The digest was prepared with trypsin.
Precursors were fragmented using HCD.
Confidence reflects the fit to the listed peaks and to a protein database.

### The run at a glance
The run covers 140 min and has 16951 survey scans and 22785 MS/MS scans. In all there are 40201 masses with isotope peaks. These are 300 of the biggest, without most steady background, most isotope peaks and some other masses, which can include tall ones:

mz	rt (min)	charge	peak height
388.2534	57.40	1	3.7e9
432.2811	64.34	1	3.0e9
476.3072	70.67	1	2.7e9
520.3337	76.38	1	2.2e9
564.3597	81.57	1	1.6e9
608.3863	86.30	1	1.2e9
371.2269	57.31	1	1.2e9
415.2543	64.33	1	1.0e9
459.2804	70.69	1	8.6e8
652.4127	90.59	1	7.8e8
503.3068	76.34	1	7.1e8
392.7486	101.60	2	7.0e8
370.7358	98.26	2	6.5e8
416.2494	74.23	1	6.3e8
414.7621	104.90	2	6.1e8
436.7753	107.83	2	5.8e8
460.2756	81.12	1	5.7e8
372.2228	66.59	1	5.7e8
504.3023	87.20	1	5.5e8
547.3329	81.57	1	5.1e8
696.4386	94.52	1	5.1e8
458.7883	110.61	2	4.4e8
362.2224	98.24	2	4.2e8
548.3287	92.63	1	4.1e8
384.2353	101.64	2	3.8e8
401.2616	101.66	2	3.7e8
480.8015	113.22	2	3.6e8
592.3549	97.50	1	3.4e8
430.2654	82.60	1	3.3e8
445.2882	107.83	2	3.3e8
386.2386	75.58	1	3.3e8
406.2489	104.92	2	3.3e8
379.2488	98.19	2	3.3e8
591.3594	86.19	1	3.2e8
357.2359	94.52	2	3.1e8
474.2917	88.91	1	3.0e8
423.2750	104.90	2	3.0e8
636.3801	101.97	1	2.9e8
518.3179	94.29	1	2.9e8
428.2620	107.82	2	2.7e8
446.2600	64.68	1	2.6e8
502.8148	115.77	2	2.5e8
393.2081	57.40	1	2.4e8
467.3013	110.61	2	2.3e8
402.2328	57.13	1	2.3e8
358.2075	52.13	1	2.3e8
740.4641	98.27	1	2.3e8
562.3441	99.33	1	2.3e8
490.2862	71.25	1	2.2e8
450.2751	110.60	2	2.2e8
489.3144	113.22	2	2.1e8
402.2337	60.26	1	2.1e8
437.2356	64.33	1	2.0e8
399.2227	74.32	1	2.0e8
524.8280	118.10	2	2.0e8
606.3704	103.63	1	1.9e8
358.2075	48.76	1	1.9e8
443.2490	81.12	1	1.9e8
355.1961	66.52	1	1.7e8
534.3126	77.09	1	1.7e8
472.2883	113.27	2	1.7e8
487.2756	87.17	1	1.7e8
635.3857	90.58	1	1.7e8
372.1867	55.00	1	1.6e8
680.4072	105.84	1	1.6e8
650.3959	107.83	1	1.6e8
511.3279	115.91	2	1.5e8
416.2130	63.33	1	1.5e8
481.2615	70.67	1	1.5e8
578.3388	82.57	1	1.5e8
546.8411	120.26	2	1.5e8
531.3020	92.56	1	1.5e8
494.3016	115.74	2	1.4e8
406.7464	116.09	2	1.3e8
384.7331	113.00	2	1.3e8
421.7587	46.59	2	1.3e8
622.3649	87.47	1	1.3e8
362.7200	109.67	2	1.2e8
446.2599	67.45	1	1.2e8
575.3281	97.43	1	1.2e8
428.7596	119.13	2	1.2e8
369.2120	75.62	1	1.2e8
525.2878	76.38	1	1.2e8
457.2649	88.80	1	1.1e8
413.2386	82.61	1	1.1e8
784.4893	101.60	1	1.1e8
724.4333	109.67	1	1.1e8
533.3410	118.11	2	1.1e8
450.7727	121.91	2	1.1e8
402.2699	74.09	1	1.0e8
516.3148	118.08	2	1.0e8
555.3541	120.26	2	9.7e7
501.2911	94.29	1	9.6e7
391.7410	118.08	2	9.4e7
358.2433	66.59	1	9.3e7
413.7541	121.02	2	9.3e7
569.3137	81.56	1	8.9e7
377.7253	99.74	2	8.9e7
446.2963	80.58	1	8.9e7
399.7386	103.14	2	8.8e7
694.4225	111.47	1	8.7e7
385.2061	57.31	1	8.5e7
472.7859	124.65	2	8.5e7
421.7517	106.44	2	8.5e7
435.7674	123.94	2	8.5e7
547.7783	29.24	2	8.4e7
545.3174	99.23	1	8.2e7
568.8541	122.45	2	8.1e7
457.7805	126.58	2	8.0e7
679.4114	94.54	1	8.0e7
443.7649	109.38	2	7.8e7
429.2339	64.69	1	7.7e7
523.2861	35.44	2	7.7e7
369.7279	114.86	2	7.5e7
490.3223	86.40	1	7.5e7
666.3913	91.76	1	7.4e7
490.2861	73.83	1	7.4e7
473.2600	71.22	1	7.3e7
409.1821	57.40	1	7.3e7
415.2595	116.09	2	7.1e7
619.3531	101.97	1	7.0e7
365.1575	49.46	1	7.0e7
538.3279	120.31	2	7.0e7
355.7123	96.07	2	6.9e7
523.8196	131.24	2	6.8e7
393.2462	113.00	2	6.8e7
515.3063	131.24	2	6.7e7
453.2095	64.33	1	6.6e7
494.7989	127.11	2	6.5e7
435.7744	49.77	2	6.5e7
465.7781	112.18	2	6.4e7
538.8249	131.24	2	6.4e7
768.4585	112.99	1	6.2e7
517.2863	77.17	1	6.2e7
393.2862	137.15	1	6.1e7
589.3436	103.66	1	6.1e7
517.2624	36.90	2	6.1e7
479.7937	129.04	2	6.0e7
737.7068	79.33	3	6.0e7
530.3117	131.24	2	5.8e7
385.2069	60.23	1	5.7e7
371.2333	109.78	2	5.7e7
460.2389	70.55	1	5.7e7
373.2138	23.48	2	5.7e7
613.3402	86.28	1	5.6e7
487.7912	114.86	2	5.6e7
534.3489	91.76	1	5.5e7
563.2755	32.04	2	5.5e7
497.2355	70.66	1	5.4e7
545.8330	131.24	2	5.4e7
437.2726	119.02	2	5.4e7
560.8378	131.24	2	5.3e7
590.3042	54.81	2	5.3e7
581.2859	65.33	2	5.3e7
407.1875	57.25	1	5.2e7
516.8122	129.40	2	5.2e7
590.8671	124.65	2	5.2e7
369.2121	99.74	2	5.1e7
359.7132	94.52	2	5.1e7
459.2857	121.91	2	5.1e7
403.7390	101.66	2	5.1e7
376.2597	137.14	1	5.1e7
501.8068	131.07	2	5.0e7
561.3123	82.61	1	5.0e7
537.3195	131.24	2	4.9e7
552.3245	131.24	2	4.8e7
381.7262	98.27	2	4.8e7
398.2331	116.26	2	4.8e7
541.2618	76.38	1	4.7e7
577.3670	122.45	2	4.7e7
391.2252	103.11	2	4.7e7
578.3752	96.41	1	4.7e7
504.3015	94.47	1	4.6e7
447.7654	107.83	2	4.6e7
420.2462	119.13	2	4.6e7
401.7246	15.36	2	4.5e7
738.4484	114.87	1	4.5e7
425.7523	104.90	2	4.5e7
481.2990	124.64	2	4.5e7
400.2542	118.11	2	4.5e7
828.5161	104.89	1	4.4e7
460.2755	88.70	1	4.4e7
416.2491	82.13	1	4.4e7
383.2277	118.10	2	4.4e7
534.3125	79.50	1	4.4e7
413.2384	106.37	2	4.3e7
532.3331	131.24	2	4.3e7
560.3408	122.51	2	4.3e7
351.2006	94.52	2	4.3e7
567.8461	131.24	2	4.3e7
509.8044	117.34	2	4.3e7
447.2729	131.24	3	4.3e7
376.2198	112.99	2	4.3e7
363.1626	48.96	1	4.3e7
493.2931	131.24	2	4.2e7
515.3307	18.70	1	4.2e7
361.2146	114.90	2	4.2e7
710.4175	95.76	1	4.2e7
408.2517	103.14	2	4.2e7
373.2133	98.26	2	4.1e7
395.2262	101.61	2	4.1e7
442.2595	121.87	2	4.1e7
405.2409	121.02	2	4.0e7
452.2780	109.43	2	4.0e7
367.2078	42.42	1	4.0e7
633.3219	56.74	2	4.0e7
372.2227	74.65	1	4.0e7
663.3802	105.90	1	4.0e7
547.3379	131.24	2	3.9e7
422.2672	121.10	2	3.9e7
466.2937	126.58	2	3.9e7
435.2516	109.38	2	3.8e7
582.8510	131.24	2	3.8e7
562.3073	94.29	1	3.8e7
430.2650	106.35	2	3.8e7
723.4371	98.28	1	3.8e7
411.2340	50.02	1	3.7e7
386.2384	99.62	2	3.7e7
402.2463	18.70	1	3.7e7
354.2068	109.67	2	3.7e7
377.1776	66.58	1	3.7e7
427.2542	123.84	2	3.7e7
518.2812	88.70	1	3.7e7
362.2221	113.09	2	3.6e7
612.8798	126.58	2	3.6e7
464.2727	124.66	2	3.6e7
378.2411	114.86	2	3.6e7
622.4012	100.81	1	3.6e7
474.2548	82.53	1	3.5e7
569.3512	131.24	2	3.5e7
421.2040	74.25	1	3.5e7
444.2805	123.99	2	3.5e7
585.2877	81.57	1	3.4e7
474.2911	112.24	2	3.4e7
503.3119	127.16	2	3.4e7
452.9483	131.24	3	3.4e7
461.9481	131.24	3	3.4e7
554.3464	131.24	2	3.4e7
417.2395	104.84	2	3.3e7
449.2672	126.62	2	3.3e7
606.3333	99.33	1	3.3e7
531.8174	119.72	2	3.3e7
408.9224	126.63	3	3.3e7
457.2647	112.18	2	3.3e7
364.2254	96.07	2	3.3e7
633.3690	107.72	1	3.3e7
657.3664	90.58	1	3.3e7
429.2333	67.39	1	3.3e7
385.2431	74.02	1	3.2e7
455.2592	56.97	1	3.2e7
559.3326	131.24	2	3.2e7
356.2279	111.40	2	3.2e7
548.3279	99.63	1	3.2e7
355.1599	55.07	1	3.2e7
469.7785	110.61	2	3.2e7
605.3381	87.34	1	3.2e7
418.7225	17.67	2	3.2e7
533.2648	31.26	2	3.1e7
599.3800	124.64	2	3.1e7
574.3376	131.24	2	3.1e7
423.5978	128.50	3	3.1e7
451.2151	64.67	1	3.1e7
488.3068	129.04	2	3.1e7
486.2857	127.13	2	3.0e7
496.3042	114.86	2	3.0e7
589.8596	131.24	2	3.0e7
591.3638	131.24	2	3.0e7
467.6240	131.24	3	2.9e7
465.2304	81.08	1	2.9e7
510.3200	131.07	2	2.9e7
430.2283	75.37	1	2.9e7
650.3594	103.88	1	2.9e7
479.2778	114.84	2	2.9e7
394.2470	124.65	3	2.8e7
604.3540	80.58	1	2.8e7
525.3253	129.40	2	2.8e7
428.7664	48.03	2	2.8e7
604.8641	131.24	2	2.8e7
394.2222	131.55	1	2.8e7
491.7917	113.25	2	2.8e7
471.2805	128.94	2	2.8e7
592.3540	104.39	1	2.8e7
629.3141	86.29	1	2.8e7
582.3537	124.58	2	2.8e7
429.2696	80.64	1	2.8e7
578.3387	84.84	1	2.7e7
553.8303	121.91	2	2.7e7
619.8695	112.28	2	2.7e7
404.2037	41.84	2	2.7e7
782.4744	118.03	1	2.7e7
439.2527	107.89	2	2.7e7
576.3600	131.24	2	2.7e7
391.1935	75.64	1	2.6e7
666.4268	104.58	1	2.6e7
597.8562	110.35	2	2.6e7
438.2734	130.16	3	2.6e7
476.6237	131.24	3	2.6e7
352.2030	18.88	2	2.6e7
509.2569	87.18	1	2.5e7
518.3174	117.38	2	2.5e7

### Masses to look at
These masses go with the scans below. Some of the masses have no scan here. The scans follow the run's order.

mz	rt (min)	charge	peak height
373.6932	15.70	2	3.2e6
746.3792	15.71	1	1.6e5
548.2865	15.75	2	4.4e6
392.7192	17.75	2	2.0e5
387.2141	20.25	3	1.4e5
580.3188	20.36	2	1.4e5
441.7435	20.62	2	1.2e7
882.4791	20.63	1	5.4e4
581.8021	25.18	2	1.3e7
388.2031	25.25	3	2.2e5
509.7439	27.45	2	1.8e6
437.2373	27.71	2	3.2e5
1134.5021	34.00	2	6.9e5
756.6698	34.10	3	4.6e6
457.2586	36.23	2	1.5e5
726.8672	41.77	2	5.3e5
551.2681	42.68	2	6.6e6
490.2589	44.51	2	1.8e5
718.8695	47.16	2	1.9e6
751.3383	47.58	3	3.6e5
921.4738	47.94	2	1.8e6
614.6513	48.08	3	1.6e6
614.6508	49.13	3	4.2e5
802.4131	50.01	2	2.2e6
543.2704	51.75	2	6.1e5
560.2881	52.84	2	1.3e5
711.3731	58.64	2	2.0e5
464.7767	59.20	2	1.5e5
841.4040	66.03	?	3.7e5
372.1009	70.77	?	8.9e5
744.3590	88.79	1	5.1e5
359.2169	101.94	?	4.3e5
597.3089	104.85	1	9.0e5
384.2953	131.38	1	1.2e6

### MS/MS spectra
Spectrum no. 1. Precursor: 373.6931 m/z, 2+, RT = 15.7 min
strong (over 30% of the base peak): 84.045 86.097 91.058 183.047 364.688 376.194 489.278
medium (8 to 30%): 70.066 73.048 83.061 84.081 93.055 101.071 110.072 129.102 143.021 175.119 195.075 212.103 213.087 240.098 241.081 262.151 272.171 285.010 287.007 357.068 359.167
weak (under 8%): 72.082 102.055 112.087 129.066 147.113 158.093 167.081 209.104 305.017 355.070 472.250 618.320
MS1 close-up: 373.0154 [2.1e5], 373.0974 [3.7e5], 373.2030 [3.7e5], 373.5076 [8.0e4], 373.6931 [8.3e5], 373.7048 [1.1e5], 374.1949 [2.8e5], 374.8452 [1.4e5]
Best candidate: GAEINSR, very high
Peak identities: 84.045 immonium E-H2O | 86.097 immonium L/I | 101.071 a2 | 102.055 immonium E | 112.087 immonium R-NH3 | 129.066 b2 | 158.093 y1-NH3 | 175.119 y1 | 240.098 b3-H2O | 262.151 y2 | 359.167 y3-NH3 | 364.688 prec-H2O²⁺ | 376.194 y3 | 472.250 y4-NH3 | 489.278 y4 | 618.320 y5

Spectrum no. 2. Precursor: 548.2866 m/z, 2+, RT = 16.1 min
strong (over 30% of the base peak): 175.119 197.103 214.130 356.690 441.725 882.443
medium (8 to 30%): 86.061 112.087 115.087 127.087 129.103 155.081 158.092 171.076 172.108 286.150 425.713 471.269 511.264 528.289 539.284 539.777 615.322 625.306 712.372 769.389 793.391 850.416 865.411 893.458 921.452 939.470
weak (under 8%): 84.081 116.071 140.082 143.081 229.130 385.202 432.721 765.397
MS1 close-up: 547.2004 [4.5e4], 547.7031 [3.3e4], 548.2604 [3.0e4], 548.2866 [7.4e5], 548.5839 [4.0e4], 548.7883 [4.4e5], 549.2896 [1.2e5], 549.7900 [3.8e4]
Best candidate: GRP[Oxidation]GPSGPAGAR, high
Peak identities: 112.087 immonium R-NH3 | 127.087 internal GP-CO | 143.081 internal P[Oxidation]G-CO | 155.081 internal GP | 158.092 y1-NH3 | 171.076 internal P[Oxidation]G | 175.119 y1 | 197.103 b2-NH3 | 214.130 b2 | 229.130 y2-NH3 | 286.150 y3-NH3 | 356.690 y8²⁺ | 385.202 y9²⁺ | 425.713 b10²⁺ | 432.721 y10-H2O²⁺ | 441.725 y10²⁺ | 471.269 y5 | 511.264 y6-NH3 | 528.289 y6 | 539.284 prec-H2O²⁺ | 539.777 prec-NH3²⁺ | 615.322 y7 | 625.306 b7 | 712.372 y8 | 765.397 a9 | 769.389 y9 | 793.391 b9 | 850.416 b10 | 865.411 y10-NH3 | 882.443 y10 | 893.458 a11 | 921.452 b11

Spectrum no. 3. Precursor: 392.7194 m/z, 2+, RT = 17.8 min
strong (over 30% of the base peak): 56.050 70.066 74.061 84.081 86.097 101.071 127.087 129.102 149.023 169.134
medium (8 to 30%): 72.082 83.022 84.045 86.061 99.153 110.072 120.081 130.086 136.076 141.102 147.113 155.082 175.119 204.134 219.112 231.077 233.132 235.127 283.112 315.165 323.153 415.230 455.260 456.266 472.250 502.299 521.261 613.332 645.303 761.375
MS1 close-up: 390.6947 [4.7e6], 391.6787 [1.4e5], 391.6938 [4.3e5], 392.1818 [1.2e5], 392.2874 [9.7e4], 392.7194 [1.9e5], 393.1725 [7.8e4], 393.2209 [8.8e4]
Best candidate: GPQGLQGK, very high
Peak identities: 70.066 immonium P | 84.045 immonium Q-NH3 | 84.081 immonium K-NH3 | 86.097 immonium L/I | 101.071 immonium Q | 127.087 a2 | 129.102 y1-H2O | 130.086 y1-NH3 | 147.113 y1 | 155.082 b2 | 204.134 y2 | 315.165 y3-NH3 | 502.299 y5 | 613.332 y6-NH3

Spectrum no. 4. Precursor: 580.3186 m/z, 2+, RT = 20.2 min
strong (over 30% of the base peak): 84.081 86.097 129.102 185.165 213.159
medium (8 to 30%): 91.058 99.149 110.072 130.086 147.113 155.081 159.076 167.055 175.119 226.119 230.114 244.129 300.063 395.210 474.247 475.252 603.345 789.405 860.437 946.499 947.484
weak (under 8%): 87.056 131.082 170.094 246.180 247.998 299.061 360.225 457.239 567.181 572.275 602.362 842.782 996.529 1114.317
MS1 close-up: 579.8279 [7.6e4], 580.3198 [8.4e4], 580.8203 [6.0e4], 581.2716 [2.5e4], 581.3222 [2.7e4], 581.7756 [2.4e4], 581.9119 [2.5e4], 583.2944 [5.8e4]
Best candidate: VLSAADKN[Deamidated]NVK, high
Peak identities: 84.081 immonium K-NH3 | 86.097 immonium L/I | 87.056 immonium N | 129.102 y1-H2O | 130.086 y1-NH3 | 131.082 internal SA-CO | 147.113 y1 | 159.076 internal SA | 185.165 a2 | 213.159 b2 | 230.114 internal SAA | 244.129 internal DK | 246.180 y2 | 360.225 y3 | 395.210 y7²⁺ | 457.239 y4-H2O | 474.247 y9²⁺ | 475.252 y4 | 603.345 y5 | 789.405 y7 | 860.437 y8 | 947.484 y9

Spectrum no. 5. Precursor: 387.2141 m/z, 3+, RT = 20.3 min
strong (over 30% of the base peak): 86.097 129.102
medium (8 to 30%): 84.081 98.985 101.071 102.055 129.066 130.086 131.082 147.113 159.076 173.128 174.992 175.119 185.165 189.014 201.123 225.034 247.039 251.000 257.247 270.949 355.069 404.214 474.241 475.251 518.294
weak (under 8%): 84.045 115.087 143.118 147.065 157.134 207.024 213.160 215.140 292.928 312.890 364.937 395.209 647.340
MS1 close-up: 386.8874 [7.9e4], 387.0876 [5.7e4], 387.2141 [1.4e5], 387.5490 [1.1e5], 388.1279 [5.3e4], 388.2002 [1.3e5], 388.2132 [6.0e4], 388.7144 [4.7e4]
Best candidate: VLSAADKN[Deamidated]NVK, very low / VLSAADKNN[Deamidated]VK, very low
Positional isomers that this scan does not fully resolve.
Peak identities (best match): 84.081 immonium K-NH3 | 86.097 immonium L/I | 129.102 y1-H2O | 130.086 y1-NH3 | 147.113 y1 | 185.165 a2 | 213.160 b2 | 395.209 y7²⁺ | 474.241 y9²⁺ | 475.251 y4

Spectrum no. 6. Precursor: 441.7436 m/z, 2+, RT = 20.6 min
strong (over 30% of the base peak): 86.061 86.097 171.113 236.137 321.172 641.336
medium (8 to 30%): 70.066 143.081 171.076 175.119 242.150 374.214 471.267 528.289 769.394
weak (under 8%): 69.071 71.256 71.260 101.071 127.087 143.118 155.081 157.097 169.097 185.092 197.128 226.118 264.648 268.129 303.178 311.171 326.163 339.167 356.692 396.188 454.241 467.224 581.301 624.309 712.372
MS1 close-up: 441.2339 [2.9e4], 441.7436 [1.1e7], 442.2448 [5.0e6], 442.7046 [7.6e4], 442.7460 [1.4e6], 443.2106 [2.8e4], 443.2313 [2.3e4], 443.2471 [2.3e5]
Best candidate: IGAP[Oxidation]GPAGAR, high
Peak identities: 70.066 immonium P | 86.097 immonium L/I | 127.087 internal GP-CO | 143.081 internal P[Oxidation]G-CO | 143.118 a2 | 155.081 internal GP | 157.097 internal AP[Oxidation]-CO | 169.097 internal PA | 171.076 internal P[Oxidation]G | 171.113 b2 | 175.119 y1 | 185.092 internal AP[Oxidation] | 226.118 internal GPA | 236.137 y5²⁺ | 242.150 b3 | 264.648 y6²⁺ | 268.129 internal P[Oxidation]GP | 303.178 y3 | 321.172 y7²⁺ | 339.167 internal AP[Oxidation]GP | 356.692 y8²⁺ | 374.214 y4 | 396.188 internal P[Oxidation]GPAG | 454.241 y5-NH3 | 467.224 internal P[Oxidation]GPAGA | 471.267 y5 | 528.289 y6 | 624.309 y7-NH3 | 641.336 y7 | 712.372 y8 | 769.394 y9

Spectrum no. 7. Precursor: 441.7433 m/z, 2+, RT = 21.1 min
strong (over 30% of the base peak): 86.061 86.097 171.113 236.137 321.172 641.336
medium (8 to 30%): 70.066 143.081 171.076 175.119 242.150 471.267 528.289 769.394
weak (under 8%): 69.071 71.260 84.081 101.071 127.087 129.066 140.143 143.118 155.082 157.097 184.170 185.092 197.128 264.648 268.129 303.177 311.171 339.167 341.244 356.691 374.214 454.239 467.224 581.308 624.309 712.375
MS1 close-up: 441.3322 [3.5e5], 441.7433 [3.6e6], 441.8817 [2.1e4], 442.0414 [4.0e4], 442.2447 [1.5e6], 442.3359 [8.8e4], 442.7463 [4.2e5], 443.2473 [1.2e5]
The same precursor as scan 6. Recurring here: that scan's y5²⁺, y6, y6²⁺, y7, y7²⁺, y8, y8²⁺ and y9.
Best candidate: IGAP[Oxidation]GPAGAR, high
Peak identities: 70.066 immonium P | 86.097 immonium L/I | 101.071 internal GA-CO | 127.087 internal GP-CO | 129.066 internal GA | 143.081 internal P[Oxidation]G-CO | 143.118 a2 | 155.082 internal GP | 157.097 internal AP[Oxidation]-CO | 171.076 internal P[Oxidation]G | 171.113 b2 | 175.119 y1 | 185.092 internal AP[Oxidation] | 236.137 y5²⁺ | 242.150 b3 | 264.648 y6²⁺ | 268.129 internal P[Oxidation]GP | 303.177 y3 | 321.172 y7²⁺ | 339.167 internal AP[Oxidation]GP | 356.691 y8²⁺ | 374.214 y4 | 454.239 y5-NH3 | 467.224 internal P[Oxidation]GPAGA | 471.267 y5 | 528.289 y6 | 624.309 y7-NH3 | 641.336 y7 | 712.375 y8 | 769.394 y9

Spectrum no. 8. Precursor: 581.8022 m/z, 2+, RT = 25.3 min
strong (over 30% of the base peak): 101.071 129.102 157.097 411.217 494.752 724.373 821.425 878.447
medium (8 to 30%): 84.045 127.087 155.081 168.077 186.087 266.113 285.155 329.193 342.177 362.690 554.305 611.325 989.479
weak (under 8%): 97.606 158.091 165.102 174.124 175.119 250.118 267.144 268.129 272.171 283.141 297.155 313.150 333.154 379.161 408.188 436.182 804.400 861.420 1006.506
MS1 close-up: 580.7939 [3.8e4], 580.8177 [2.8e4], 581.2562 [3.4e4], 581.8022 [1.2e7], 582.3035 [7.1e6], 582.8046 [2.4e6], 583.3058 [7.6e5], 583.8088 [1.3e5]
Best candidate: GVQGPP[Oxidation]GPQGPR, high
Peak identities: 84.045 immonium Q-NH3 | 101.071 immonium Q | 127.087 internal GP-CO | 129.102 a2 | 155.081 internal GP | 157.097 b2 | 158.091 y1-NH3 | 175.119 y1 | 186.087 internal QG | 267.144 b3-H2O | 268.129 b3-NH3 | 272.171 y2 | 283.141 internal QGP | 285.155 b3 | 329.193 y3 | 342.177 b4 | 362.690 y7²⁺ | 411.217 y8²⁺ | 554.305 y5 | 611.325 y6 | 724.373 y7 | 804.400 y8-NH3 | 821.425 y8 | 861.420 y9-NH3 | 878.447 y9 | 989.479 y10-NH3 | 1006.506 y10

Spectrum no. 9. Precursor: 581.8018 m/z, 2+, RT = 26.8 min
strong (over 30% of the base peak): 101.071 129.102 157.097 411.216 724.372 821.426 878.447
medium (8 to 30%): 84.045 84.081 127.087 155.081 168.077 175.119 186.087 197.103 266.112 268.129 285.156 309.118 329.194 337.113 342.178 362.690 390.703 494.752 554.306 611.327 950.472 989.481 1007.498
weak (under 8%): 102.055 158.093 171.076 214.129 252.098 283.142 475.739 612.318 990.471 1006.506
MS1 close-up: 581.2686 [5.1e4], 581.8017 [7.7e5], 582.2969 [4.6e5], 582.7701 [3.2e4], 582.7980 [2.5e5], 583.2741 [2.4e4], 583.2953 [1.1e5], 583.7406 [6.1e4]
Same precursor as scan 8, but 2 min later. The peaks in common include scan 8's y5, y6, y7, y7²⁺, y8, y8²⁺, y9 and y10.
Best candidate: GVQGPP[Oxidation]GPQGPR, high
Peak identities: 84.045 immonium Q-NH3 | 101.071 immonium Q | 127.087 internal GP-CO | 129.102 a2 | 155.081 internal GP | 157.097 b2 | 158.093 y1-NH3 | 171.076 internal P[Oxidation]G | 175.119 y1 | 186.087 internal QG | 268.129 b3-NH3 | 283.142 internal QGP | 285.156 b3 | 329.194 y3 | 342.178 b4 | 362.690 y7²⁺ | 411.216 y8²⁺ | 554.306 y5 | 611.327 y6 | 724.372 y7 | 821.426 y8 | 878.447 y9 | 989.481 y10-NH3 | 1006.506 y10

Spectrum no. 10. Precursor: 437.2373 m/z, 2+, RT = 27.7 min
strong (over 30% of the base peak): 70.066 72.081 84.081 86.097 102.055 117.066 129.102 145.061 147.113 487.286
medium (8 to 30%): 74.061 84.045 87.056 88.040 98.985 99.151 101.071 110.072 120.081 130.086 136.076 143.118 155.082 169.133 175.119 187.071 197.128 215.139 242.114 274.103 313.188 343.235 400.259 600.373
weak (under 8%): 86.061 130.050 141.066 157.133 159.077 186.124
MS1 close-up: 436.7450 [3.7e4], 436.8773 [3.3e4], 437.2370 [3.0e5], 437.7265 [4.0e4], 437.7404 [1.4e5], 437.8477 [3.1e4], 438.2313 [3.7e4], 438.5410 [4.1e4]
Best candidate: SGELSGPVK, very high
Peak identities: 70.066 immonium P | 72.081 immonium V | 84.045 immonium E-H2O | 84.081 immonium K-NH3 | 86.097 immonium L/I | 102.055 immonium E | 117.066 a2 | 129.102 y1-H2O | 130.086 y1-NH3 | 145.061 b2 | 147.113 y1 | 155.082 internal GP | 159.077 internal GE-CO | 169.133 internal PV-CO | 187.071 internal GE | 197.128 internal PV | 242.114 internal SGP | 274.103 b3 | 343.235 y3 | 400.259 y4 | 487.286 y5 | 600.373 y6

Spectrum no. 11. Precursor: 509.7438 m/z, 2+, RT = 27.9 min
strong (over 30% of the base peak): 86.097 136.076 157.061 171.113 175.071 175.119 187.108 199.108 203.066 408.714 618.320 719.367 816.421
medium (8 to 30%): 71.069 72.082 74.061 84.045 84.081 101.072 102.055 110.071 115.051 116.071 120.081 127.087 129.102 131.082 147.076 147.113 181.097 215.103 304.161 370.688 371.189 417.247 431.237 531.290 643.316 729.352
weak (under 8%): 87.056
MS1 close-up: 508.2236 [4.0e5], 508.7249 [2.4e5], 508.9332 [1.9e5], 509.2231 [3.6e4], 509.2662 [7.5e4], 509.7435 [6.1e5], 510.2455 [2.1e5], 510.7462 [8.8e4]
Best candidate: SDPTSNLER, very high
Peak identities: 74.061 immonium T | 84.045 immonium E-H2O | 86.097 immonium L/I | 87.056 immonium N | 102.055 immonium E | 171.113 internal PT-CO | 175.071 a2 | 175.119 y1 | 181.097 internal PT-H2O | 199.108 internal PT | 203.066 b2 | 304.161 y2 | 408.714 y7²⁺ | 417.247 y3 | 531.290 y4 | 618.320 y5 | 719.367 y6 | 816.421 y7

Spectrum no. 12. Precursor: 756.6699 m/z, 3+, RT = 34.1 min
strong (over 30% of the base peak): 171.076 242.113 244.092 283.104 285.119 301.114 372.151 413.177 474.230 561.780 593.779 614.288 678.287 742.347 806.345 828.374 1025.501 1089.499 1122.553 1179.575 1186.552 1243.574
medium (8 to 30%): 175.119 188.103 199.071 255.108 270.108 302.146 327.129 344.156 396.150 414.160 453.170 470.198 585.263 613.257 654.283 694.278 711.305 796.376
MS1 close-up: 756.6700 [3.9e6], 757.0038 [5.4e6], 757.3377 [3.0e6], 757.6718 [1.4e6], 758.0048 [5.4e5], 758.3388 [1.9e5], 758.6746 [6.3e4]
Best candidate: GDAGAP[Oxidation]GAP[Oxidation]GNQGPP[Oxidation]GLQGM[Oxidation]P[Oxidation]GER, low
Peak identities: 171.076 internal P[Oxidation]G | 175.119 y1 | 242.113 internal GAP[Oxidation] | 244.092 b3 | 283.104 b4-H2O | 285.119 internal P[Oxidation]GN | 301.114 b4 | 344.156 y3-NH3 | 372.151 b5 | 413.177 internal P[Oxidation]GNQ | 470.198 internal P[Oxidation]GNQG | 474.230 y4 | 561.780 y11-CH4SO²⁺ | 585.263 y11-NH3²⁺ | 593.779 y11²⁺ | 613.257 b8 | 614.288 y6-CH4SO | 678.287 y6 | 742.347 y7-CH4SO | 796.376 y16-CH4SO²⁺ | 806.345 y7 | 828.374 y16²⁺ | 1025.501 y10-CH4SO | 1089.499 y10 | 1122.553 y11-CH4SO | 1179.575 y12-CH4SO | 1186.552 y11 | 1243.574 y12

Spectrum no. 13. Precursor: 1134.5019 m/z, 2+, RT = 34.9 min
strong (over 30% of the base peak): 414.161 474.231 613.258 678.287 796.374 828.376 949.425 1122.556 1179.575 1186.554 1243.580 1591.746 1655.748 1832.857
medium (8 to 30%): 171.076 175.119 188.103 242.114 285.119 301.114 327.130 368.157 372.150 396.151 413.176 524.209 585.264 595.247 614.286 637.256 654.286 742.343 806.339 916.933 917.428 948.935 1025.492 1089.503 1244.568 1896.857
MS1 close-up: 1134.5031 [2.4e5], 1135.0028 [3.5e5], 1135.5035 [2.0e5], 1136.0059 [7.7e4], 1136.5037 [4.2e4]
Best candidate: GDAGAP[Oxidation]GAP[Oxidation]GNQGPP[Oxidation]GLQGM[Oxidation]P[Oxidation]GER, low
Peak identities: 171.076 internal P[Oxidation]G | 175.119 y1 | 242.114 internal GAP[Oxidation] | 285.119 internal P[Oxidation]GN | 301.114 b4 | 372.150 b5 | 413.176 internal P[Oxidation]GNQ | 474.231 y4 | 524.209 b7-H2O | 585.264 a8 | 595.247 b8-H2O | 613.258 b8 | 614.286 y6-CH4SO | 678.287 y6 | 796.374 y16-CH4SO²⁺ | 806.339 y7 | 828.376 y16²⁺ | 916.933 y19-CH4SO²⁺ | 917.428 y19-CH4SO²⁺ M+1 | 948.935 y19²⁺ | 1089.503 y10 | 1122.556 y11-CH4SO | 1179.575 y12-CH4SO | 1186.554 y11 | 1243.580 y12 | 1591.746 y16-CH4SO | 1655.748 y16 | 1832.857 y19-CH4SO | 1896.857 y19

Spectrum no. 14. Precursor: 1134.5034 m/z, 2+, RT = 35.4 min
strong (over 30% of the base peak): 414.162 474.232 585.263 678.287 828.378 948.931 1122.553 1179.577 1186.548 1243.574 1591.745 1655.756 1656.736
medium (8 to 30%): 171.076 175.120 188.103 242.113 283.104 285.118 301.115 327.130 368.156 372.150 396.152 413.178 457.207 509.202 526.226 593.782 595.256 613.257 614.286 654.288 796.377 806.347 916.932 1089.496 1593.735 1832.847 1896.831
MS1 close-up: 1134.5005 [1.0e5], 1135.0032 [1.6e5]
Best candidate: GDAGAP[Oxidation]GAP[Oxidation]GNQGPP[Oxidation]GLQGM[Oxidation]P[Oxidation]GER, very low
Peak identities: 171.076 internal P[Oxidation]G | 175.120 y1 | 242.113 internal GAP[Oxidation] | 283.104 b4-H2O | 285.118 internal P[Oxidation]GN | 301.115 b4 | 372.150 b5 | 413.178 internal P[Oxidation]GNQ | 457.207 y4-NH3 | 474.232 y4 | 526.226 internal P[Oxidation]GAP[Oxidation]GN | 585.263 a8 | 595.256 b8-H2O | 613.257 b8 | 614.286 y6-CH4SO | 678.287 y6 | 796.377 y16-CH4SO²⁺ | 806.347 y7 | 828.378 y16²⁺ | 916.932 y19-CH4SO²⁺ | 948.931 y19²⁺ | 1089.496 y10 | 1122.553 y11-CH4SO | 1179.577 y12-CH4SO | 1186.548 y11 | 1243.574 y12 | 1591.745 y16-CH4SO | 1655.756 y16 | 1832.847 y19-CH4SO | 1896.831 y19

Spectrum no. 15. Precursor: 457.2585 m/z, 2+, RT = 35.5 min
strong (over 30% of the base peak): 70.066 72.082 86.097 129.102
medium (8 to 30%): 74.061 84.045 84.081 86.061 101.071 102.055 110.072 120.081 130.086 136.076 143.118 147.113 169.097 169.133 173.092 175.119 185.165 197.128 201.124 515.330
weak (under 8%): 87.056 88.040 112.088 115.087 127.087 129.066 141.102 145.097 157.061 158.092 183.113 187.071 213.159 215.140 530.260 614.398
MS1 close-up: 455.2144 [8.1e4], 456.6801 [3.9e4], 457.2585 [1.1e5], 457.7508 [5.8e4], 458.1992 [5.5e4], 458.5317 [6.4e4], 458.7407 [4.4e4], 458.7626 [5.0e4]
Best candidate: SDPVLVQR, low
Peak identities: 70.066 immonium P | 72.082 immonium V | 84.045 immonium Q-NH3 | 86.097 immonium L/I | 88.040 immonium D | 101.071 immonium Q | 112.088 immonium R-NH3 | 158.092 y1-NH3 | 169.133 internal PV-CO | 175.119 y1 | 185.165 internal VL-CO | 197.128 internal PV | 213.159 internal VL | 515.330 y4 | 614.398 y5

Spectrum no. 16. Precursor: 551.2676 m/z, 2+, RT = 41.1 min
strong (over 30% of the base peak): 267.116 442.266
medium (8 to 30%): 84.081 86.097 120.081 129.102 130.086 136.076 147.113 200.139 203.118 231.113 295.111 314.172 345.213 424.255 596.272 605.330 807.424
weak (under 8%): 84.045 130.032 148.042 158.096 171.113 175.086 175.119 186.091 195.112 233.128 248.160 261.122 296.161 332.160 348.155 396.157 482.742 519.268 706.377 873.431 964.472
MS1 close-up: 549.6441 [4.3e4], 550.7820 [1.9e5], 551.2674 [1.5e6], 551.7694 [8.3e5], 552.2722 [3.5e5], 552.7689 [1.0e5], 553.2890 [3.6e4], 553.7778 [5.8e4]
Best candidate: M[Oxidation]FTTYPPTK, very high
Peak identities: 84.081 immonium K-NH3 | 120.081 immonium F | 129.102 y1-H2O | 130.086 y1-NH3 | 136.076 immonium Y | 147.113 y1 | 195.112 internal PP | 231.113 b2-CH4SO | 233.128 internal YP-CO | 248.160 y2 | 261.122 internal YP | 267.116 a2 | 295.111 b2 | 296.161 internal PPT | 332.160 b3-CH4SO | 345.213 y3 | 396.157 b3 | 424.255 y4-H2O | 442.266 y4 | 519.268 prec-CH4SO²⁺ | 596.272 b5-CH4SO | 605.330 y5 | 706.377 y6 | 807.424 y7

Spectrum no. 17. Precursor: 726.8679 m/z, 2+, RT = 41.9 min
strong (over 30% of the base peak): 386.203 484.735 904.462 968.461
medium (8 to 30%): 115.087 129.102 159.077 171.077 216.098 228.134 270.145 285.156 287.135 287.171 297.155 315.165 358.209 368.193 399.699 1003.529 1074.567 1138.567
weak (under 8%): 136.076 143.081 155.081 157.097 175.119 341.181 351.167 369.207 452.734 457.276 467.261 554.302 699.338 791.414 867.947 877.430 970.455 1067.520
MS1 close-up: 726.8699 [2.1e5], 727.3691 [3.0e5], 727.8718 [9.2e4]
Best candidate: SAGVAVP[Oxidation]GPM[Oxidation]GPAGPR, low / SAGVAVP[Oxidation]GP[Oxidation]MGPAGPR, very low
Positional isomers that this scan does not fully resolve.
Peak identities (best match): 129.102 internal GV-CO | 143.081 internal P[Oxidation]G-CO | 155.081 internal GP | 157.097 internal GV | 159.077 b2 | 171.077 internal P[Oxidation]G | 175.119 y1 | 216.098 b3 | 228.134 internal AGV | 270.145 internal VP[Oxidation]G | 287.171 a4 | 297.155 b4-H2O | 315.165 b4 | 341.181 internal AVP[Oxidation]G | 358.209 a5 | 368.193 b5-H2O | 386.203 b5 | 399.699 y8²⁺ | 452.734 y10-CH4SO²⁺ | 467.261 b6-H2O | 484.735 y10²⁺ | 554.302 y6 | 791.414 y9-CH4SO | 904.462 y10-CH4SO | 968.461 y10 | 1003.529 y11-CH4SO | 1067.520 y11 | 1074.567 y12-CH4SO | 1138.567 y12

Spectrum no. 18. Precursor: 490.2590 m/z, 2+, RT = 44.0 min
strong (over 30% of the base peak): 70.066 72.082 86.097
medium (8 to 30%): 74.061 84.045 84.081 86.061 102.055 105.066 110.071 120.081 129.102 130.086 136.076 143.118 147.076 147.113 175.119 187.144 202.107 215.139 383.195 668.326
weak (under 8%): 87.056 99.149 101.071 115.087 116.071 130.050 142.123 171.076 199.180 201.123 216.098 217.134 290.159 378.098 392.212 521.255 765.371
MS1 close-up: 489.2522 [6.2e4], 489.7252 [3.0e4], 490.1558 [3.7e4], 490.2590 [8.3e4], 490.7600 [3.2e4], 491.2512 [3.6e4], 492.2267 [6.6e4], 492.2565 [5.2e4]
Best candidate: LTPFETGSK, very high
Peak identities: 70.066 immonium P | 74.061 immonium T | 84.045 immonium E-H2O | 84.081 immonium K-NH3 | 86.097 immonium L/I | 102.055 immonium E | 120.081 immonium F | 129.102 y1-H2O | 130.086 y1-NH3 | 147.113 y1 | 187.144 a2 | 215.139 b2 | 383.195 y7²⁺ | 392.212 y4 | 521.255 y5 | 668.326 y6 | 765.371 y7

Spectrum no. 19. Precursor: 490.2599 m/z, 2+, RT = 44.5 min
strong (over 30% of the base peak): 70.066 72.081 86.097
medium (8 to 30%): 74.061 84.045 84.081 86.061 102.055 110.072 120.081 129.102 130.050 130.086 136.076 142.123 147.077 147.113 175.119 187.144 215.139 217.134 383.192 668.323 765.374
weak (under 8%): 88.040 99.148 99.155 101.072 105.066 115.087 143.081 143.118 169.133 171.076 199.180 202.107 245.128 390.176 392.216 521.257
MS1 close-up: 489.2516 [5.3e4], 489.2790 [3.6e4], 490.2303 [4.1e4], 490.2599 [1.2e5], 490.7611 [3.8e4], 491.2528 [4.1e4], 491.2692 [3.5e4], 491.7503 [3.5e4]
Same precursor as scan 18. The peaks in common include scan 18's b2, y1, y4, y5, y6, y7 and y7²⁺.
Best candidate: LTPFETGSK, very high
Peak identities: 70.066 immonium P | 74.061 immonium T | 84.045 immonium E-H2O | 84.081 immonium K-NH3 | 86.097 immonium L/I | 102.055 immonium E | 120.081 immonium F | 129.102 y1-H2O | 130.086 y1-NH3 | 147.113 y1 | 187.144 a2 | 215.139 b2 | 217.134 internal PF-CO | 245.128 internal PF | 383.192 y7²⁺ | 392.216 y4 | 521.257 y5 | 668.323 y6 | 765.374 y7

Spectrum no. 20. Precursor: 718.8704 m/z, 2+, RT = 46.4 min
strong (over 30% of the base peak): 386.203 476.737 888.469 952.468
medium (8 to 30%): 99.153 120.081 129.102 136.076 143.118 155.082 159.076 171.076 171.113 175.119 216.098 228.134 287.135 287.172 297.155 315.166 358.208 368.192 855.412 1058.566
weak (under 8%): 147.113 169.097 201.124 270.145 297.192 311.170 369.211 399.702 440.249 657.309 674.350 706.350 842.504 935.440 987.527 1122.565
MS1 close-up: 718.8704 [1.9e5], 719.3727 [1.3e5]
Best candidate: SAGVAVPGPM[Oxidation]GPAGPR, very high
Peak identities: 143.118 internal VA-CO | 155.082 internal PG | 159.076 b2 | 169.097 internal PA | 171.113 internal VA | 175.119 y1 | 216.098 b3 | 228.134 internal AGV | 287.172 a4 | 297.155 b4-H2O | 315.166 b4 | 358.208 a5 | 368.192 b5-H2O | 386.203 b5 | 399.702 y8²⁺ | 476.737 y10²⁺ | 855.412 y9 | 888.469 y10-CH4SO | 935.440 y10-NH3 | 952.468 y10 | 1058.566 y12-CH4SO | 1122.565 y12

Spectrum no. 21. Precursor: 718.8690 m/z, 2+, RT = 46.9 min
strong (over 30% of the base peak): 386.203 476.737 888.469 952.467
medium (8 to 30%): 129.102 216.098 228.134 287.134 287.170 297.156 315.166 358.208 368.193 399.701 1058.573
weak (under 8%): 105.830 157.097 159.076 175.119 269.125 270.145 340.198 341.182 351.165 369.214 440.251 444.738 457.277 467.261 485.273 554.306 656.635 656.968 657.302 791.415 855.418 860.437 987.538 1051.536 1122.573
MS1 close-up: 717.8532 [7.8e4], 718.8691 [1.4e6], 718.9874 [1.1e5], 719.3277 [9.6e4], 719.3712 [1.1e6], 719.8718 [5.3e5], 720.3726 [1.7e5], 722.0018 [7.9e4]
The same precursor as scan 20. Shared peaks include that scan's b4, b5, y1, y8²⁺, y9, y10, y10²⁺ and y12.
Best candidate: SAGVAVPGPM[Oxidation]GPAGPR, very high
Peak identities: 129.102 internal GV-CO | 157.097 internal GV | 159.076 b2 | 175.119 y1 | 216.098 b3 | 228.134 internal AGV | 287.170 a4 | 297.156 b4-H2O | 315.166 b4 | 358.208 a5 | 368.193 b5-H2O | 386.203 b5 | 399.701 y8²⁺ | 444.738 y10-CH4SO²⁺ | 457.277 a6 | 467.261 b6-H2O | 476.737 y10²⁺ | 485.273 b6 | 554.306 y6 | 791.415 y9-CH4SO | 855.418 y9 | 888.469 y10-CH4SO | 952.467 y10 | 987.538 y11-CH4SO | 1051.536 y11 | 1058.573 y12-CH4SO | 1122.573 y12

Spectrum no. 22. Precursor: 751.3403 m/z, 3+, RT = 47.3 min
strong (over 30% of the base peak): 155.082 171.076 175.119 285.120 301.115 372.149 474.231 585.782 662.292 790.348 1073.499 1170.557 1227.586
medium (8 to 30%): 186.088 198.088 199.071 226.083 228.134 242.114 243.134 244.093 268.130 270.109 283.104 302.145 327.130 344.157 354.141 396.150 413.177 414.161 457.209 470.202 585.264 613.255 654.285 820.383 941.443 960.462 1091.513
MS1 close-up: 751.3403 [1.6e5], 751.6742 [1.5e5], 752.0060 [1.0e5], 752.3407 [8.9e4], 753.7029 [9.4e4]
Best candidate: GDAGAP[Oxidation]GAP[Oxidation]GNQGPP[Oxidation]GLQGMP[Oxidation]GER, moderate
Peak identities: 155.082 internal GP | 171.076 internal P[Oxidation]G | 175.119 y1 | 186.088 internal QG | 226.083 b3-H2O | 242.114 internal GAP[Oxidation] | 244.093 b3 | 268.130 internal GPP[Oxidation] | 283.104 b4-H2O | 285.120 internal P[Oxidation]GN | 301.115 b4 | 344.157 y3-NH3 | 354.141 b5-H2O | 372.149 b5 | 413.177 internal P[Oxidation]GNQ | 457.209 y4-NH3 | 470.202 internal P[Oxidation]GNQG | 474.231 y4 | 585.264 a8 | 585.782 y11²⁺ | 613.255 b8 | 662.292 y6 | 790.348 y7 | 820.383 y16²⁺ | 960.462 y9 | 1073.499 y10 | 1170.557 y11 | 1227.586 y12

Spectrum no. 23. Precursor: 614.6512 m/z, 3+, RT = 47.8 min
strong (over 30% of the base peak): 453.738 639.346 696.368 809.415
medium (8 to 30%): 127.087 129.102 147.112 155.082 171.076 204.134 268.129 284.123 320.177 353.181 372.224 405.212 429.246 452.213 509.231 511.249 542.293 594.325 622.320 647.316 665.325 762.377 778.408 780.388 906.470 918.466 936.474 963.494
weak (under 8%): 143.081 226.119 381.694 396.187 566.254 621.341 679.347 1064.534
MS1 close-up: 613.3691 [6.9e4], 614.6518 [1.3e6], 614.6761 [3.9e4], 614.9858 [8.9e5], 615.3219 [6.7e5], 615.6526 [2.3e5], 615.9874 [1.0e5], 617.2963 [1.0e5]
Best candidate: VGPP[Oxidation]GP[Oxidation]AGITGPP[Oxidation]GPP[Oxidation]GPAGK, very low / VGP[Oxidation]P[Oxidation]GPAGITGPP[Oxidation]GPP[Oxidation]GPAGK, very low
Positional isomers that this scan does not fully resolve.
Peak identities (best match): 127.087 internal GP-CO | 129.102 a2 | 143.081 internal P[Oxidation]G-CO | 147.112 y1 | 155.082 internal GP | 171.076 internal P[Oxidation]G | 204.134 y2 | 226.119 internal GPA | 268.129 internal GPP[Oxidation] | 284.123 internal P[Oxidation]GP[Oxidation] | 320.177 y7²⁺ | 372.224 y4 | 396.187 internal P[Oxidation]GPAG | 405.212 y9²⁺ | 429.246 y5 | 452.213 internal PP[Oxidation]GP[Oxidation]A | 453.738 y10²⁺ | 542.293 y6 | 622.320 y7-NH3 | 639.346 y7 | 647.316 b8-H2O | 665.325 b8 | 679.347 y8-NH3 | 696.368 y8 | 778.408 b9 | 809.415 y9 | 906.470 y10 | 918.466 b11-H2O | 936.474 b11 | 963.494 y11 | 1064.534 y12

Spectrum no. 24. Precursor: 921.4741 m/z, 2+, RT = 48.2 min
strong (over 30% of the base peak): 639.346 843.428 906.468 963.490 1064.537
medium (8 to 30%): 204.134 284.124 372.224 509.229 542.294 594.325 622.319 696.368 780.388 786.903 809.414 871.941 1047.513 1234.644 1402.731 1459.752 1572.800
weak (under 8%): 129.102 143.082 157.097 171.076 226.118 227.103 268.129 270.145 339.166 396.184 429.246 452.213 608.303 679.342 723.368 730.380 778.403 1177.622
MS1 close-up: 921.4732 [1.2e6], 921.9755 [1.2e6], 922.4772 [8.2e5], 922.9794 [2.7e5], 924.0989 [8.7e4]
Best candidate: VGP[Oxidation]P[Oxidation]GPAGITGPP[Oxidation]GPP[Oxidation]GPAGK, high
Peak identities: 129.102 a2 | 143.082 internal GP[Oxidation]-CO | 157.097 b2 | 171.076 internal GP[Oxidation] | 204.134 y2 | 226.118 internal GPA | 227.103 internal P[Oxidation]P[Oxidation] | 268.129 internal P[Oxidation]GP | 270.145 b3 | 284.124 internal GP[Oxidation]P[Oxidation] | 339.166 internal P[Oxidation]GPA | 372.224 y4 | 429.246 y5 | 452.213 internal P[Oxidation]P[Oxidation]GPA | 542.294 y6 | 608.303 b7 | 622.319 y7-NH3 | 639.346 y7 | 679.342 y8-NH3 | 696.368 y8 | 730.380 y17²⁺ | 778.403 b9 | 786.903 y18²⁺ | 809.414 y9 | 843.428 y19²⁺ | 871.941 y20²⁺ | 906.468 y10 | 963.490 y11 | 1047.513 y12-NH3 | 1064.537 y12 | 1177.622 y13 | 1234.644 y14 | 1402.731 y16 | 1459.752 y17 | 1572.800 y18

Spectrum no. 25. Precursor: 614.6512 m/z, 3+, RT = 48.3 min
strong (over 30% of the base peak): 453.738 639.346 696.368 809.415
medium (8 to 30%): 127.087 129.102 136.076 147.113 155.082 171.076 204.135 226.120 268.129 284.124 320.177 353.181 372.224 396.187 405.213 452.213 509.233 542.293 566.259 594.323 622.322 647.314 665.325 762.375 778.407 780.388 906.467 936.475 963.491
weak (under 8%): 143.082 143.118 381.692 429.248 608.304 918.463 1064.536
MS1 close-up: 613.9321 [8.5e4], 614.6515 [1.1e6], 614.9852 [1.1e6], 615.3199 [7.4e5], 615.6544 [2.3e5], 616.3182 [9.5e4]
Best candidate: VGP[Oxidation]P[Oxidation]GPAGITGPP[Oxidation]GPP[Oxidation]GPAGK, very low / VGPP[Oxidation]GP[Oxidation]AGITGPP[Oxidation]GPP[Oxidation]GPAGK, very low
Positional isomers that this scan does not fully resolve.
Peak identities (best match): 127.087 internal GP-CO | 129.102 a2 | 143.082 internal GP[Oxidation]-CO | 147.113 y1 | 155.082 internal GP | 171.076 internal GP[Oxidation] | 204.135 y2 | 226.120 internal GPA | 268.129 internal P[Oxidation]GP | 284.124 internal GP[Oxidation]P[Oxidation] | 320.177 y7²⁺ | 372.224 y4 | 396.187 internal P[Oxidation]GPAG | 405.213 y9²⁺ | 429.248 y5 | 452.213 internal P[Oxidation]P[Oxidation]GPA | 453.738 y10²⁺ | 509.233 internal P[Oxidation]P[Oxidation]GPAG | 542.293 y6 | 608.304 b7 | 622.322 y7-NH3 | 639.346 y7 | 647.314 b8-H2O | 665.325 b8 | 696.368 y8 | 778.407 b9 | 809.415 y9 | 906.467 y10 | 918.463 b11-H2O | 936.475 b11 | 963.491 y11 | 1064.536 y12

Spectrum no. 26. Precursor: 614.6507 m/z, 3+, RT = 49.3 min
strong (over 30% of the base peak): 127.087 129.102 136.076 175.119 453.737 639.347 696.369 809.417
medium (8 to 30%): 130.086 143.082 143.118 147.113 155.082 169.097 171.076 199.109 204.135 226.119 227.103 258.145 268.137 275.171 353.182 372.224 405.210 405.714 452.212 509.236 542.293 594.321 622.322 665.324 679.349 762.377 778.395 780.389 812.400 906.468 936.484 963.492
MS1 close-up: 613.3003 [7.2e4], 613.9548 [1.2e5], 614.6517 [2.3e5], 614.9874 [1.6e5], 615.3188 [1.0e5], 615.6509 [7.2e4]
Best candidate: VGPP[Oxidation]GP[Oxidation]AGITGPP[Oxidation]GPP[Oxidation]GPAGK, very low / VGP[Oxidation]P[Oxidation]GPAGITGPP[Oxidation]GPP[Oxidation]GPAGK, very low
Positional isomers that this scan does not fully resolve.
Peak identities (best match): 127.087 internal GP-CO | 129.102 a2 | 130.086 y1-NH3 | 143.082 internal P[Oxidation]G-CO | 147.113 y1 | 155.082 internal GP | 169.097 internal PA | 171.076 internal P[Oxidation]G | 204.135 y2 | 226.119 internal GPA | 258.145 y3-NH3 | 275.171 y3 | 372.224 y4 | 405.210 y9²⁺ | 452.212 internal PP[Oxidation]GP[Oxidation]A | 453.737 y10²⁺ | 509.236 internal PP[Oxidation]GP[Oxidation]AG | 542.293 y6 | 622.322 y7-NH3 | 639.347 y7 | 665.324 b8 | 679.349 y8-NH3 | 696.369 y8 | 809.417 y9 | 906.468 y10 | 936.484 b11 | 963.492 y11

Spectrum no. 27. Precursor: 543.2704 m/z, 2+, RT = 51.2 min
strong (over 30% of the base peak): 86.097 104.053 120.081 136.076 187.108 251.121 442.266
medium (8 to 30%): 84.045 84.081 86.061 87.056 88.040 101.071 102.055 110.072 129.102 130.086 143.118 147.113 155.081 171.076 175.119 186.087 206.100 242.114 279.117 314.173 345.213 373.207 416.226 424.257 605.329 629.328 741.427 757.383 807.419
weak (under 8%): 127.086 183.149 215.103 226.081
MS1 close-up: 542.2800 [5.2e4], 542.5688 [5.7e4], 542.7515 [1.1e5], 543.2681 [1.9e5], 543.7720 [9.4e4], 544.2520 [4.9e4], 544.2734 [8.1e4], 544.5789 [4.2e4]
Relative to scan 16, this peptide measures about 15.99 Da lighter. Recurring here: scan 16's y1, y3, y4, y5 and y7. Moved by the same mass: scan 16's b2 to 279.117.
Best candidate: MFTTYPPTK, very high
Peak identities: 84.081 immonium K-NH3 | 104.053 immonium M | 120.081 immonium F | 129.102 y1-H2O | 130.086 y1-NH3 | 136.076 immonium Y | 147.113 y1 | 251.121 a2 | 279.117 b2 | 345.213 y3 | 424.257 y4-H2O | 442.266 y4 | 605.329 y5 | 807.419 y7

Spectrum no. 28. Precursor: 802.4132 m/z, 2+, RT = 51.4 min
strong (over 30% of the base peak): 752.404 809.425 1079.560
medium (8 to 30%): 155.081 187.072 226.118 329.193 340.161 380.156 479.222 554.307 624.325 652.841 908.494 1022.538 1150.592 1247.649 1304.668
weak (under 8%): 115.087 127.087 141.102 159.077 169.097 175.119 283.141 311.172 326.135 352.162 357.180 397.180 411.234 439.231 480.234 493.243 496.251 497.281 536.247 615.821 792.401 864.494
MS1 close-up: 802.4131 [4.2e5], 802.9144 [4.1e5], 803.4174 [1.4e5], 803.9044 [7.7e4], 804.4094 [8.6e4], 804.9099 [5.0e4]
Best candidate: GEIGPAGNVGPTGPAGPR, very high
Peak identities: 127.087 internal GP-CO | 141.102 internal PA-CO | 155.081 internal GP | 159.077 a2 | 169.097 internal PA | 175.119 y1 | 187.072 b2 | 226.118 internal GPA | 283.141 internal GPAG | 329.193 y3 | 340.161 internal PAGN | 357.180 b4 | 439.231 internal PAGNV | 496.251 internal PAGNVG | 497.281 y5 | 554.307 y6 | 615.821 y14-NH3²⁺ | 624.325 y14²⁺ | 652.841 y15²⁺ | 752.404 y8 | 792.401 y9-NH3 | 809.425 y9 | 908.494 y10 | 1022.538 y11 | 1079.560 y12 | 1150.592 y13 | 1247.649 y14 | 1304.668 y15

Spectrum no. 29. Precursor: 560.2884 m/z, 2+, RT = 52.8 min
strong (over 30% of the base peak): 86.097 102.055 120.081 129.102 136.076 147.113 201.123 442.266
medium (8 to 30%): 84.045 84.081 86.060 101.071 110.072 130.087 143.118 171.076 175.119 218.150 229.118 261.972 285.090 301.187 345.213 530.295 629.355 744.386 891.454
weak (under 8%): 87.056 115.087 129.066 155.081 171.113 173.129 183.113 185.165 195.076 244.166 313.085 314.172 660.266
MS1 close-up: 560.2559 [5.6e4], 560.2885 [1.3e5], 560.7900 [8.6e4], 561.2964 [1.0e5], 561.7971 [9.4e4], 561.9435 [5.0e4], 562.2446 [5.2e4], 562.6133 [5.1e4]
Best candidate: VEFDVTQGPK, very high
Peak identities: 84.045 immonium E-H2O | 84.081 immonium K-NH3 | 101.071 immonium Q | 102.055 immonium E | 120.081 immonium F | 129.102 y1-H2O | 130.087 y1-NH3 | 147.113 y1 | 201.123 a2 | 229.118 b2 | 244.166 y2 | 301.187 y3 | 530.295 y5 | 629.355 y6 | 744.386 y7 | 891.454 y8

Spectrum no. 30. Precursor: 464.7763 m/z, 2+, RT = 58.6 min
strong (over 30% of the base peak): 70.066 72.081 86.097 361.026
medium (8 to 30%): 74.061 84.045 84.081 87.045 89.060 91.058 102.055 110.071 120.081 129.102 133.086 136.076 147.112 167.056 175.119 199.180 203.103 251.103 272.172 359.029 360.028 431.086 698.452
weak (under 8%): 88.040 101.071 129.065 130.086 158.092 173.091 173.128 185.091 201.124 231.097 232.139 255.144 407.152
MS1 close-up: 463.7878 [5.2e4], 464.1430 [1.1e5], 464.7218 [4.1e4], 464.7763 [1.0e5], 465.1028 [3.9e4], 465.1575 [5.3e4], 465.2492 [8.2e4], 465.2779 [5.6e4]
Best candidate: TESILIPR, very low
Peak identities: 70.066 immonium P | 74.061 a1 | 84.045 immonium E-H2O | 86.097 immonium L/I | 102.055 immonium E | 158.092 y1-NH3 | 175.119 y1 | 203.103 a2 | 231.097 b2 | 255.144 y2-NH3 | 272.172 y2 | 698.452 y6

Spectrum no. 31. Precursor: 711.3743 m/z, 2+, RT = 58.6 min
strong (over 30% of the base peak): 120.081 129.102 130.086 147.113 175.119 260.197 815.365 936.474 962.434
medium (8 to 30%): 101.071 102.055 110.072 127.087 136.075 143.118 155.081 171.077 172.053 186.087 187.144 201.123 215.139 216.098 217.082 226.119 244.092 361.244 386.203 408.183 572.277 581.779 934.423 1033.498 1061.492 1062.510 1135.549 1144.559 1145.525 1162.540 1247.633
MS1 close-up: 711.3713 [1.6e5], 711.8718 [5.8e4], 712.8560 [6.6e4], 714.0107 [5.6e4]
Best candidate: RTNAENEFVTIK, high
Peak identities: 102.055 immonium E | 120.081 immonium F | 129.102 y1-H2O | 130.086 y1-NH3 | 147.113 y1 | 186.087 internal NA | 187.144 internal TI-CO | 201.123 internal VT | 215.139 internal TI | 216.098 internal TN | 244.092 internal EN | 260.197 y2 | 361.244 y3 | 408.183 b7²⁺ | 572.277 b5 | 581.779 b10²⁺ | 815.365 b7 | 962.434 b8 | 1033.498 a9 | 1061.492 b9 | 1145.525 b10-NH3 | 1162.540 b10 | 1247.633 y11-H2O

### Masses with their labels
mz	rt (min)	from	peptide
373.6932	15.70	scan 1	GAEINSR
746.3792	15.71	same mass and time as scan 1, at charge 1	GAEINSR
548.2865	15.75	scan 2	GRP[Oxidation]GPSGPAGAR
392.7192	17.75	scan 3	GPQGLQGK
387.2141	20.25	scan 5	VLSAADKN[Deamidated]NVK (only a guess)
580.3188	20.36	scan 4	VLSAADKN[Deamidated]NVK
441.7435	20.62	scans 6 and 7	IGAP[Oxidation]GPAGAR
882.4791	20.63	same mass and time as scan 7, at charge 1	IGAP[Oxidation]GPAGAR
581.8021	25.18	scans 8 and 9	GVQGPP[Oxidation]GPQGPR
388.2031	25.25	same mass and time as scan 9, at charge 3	GVQGPP[Oxidation]GPQGPR
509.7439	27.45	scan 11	SDPTSNLER
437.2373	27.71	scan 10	SGELSGPVK
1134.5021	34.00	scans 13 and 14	GDAGAP[Oxidation]GAP[Oxidation]GNQGPP[Oxidation]GLQGM[Oxidation]P[Oxidation]GER (only a guess)
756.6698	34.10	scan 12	GDAGAP[Oxidation]GAP[Oxidation]GNQGPP[Oxidation]GLQGM[Oxidation]P[Oxidation]GER (only a guess)
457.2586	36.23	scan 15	SDPVLVQR (uncertain)
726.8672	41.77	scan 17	SAGVAVP[Oxidation]GPM[Oxidation]GPAGPR (uncertain)
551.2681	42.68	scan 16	M[Oxidation]FTTYPPTK
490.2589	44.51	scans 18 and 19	LTPFETGSK
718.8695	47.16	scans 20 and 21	SAGVAVPGPM[Oxidation]GPAGPR
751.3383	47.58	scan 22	GDAGAP[Oxidation]GAP[Oxidation]GNQGPP[Oxidation]GLQGMP[Oxidation]GER (uncertain)
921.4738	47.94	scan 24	VGP[Oxidation]P[Oxidation]GPAGITGPP[Oxidation]GPP[Oxidation]GPAGK
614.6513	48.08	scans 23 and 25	VGP[Oxidation]P[Oxidation]GPAGITGPP[Oxidation]GPP[Oxidation]GPAGK (only a guess)
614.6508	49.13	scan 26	VGPP[Oxidation]GP[Oxidation]AGITGPP[Oxidation]GPP[Oxidation]GPAGK (only a guess)
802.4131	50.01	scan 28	GEIGPAGNVGPTGPAGPR
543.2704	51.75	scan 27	MFTTYPPTK
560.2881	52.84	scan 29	VEFDVTQGPK
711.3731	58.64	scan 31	RTNAENEFVTIK
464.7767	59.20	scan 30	TESILIPR (only a guess)
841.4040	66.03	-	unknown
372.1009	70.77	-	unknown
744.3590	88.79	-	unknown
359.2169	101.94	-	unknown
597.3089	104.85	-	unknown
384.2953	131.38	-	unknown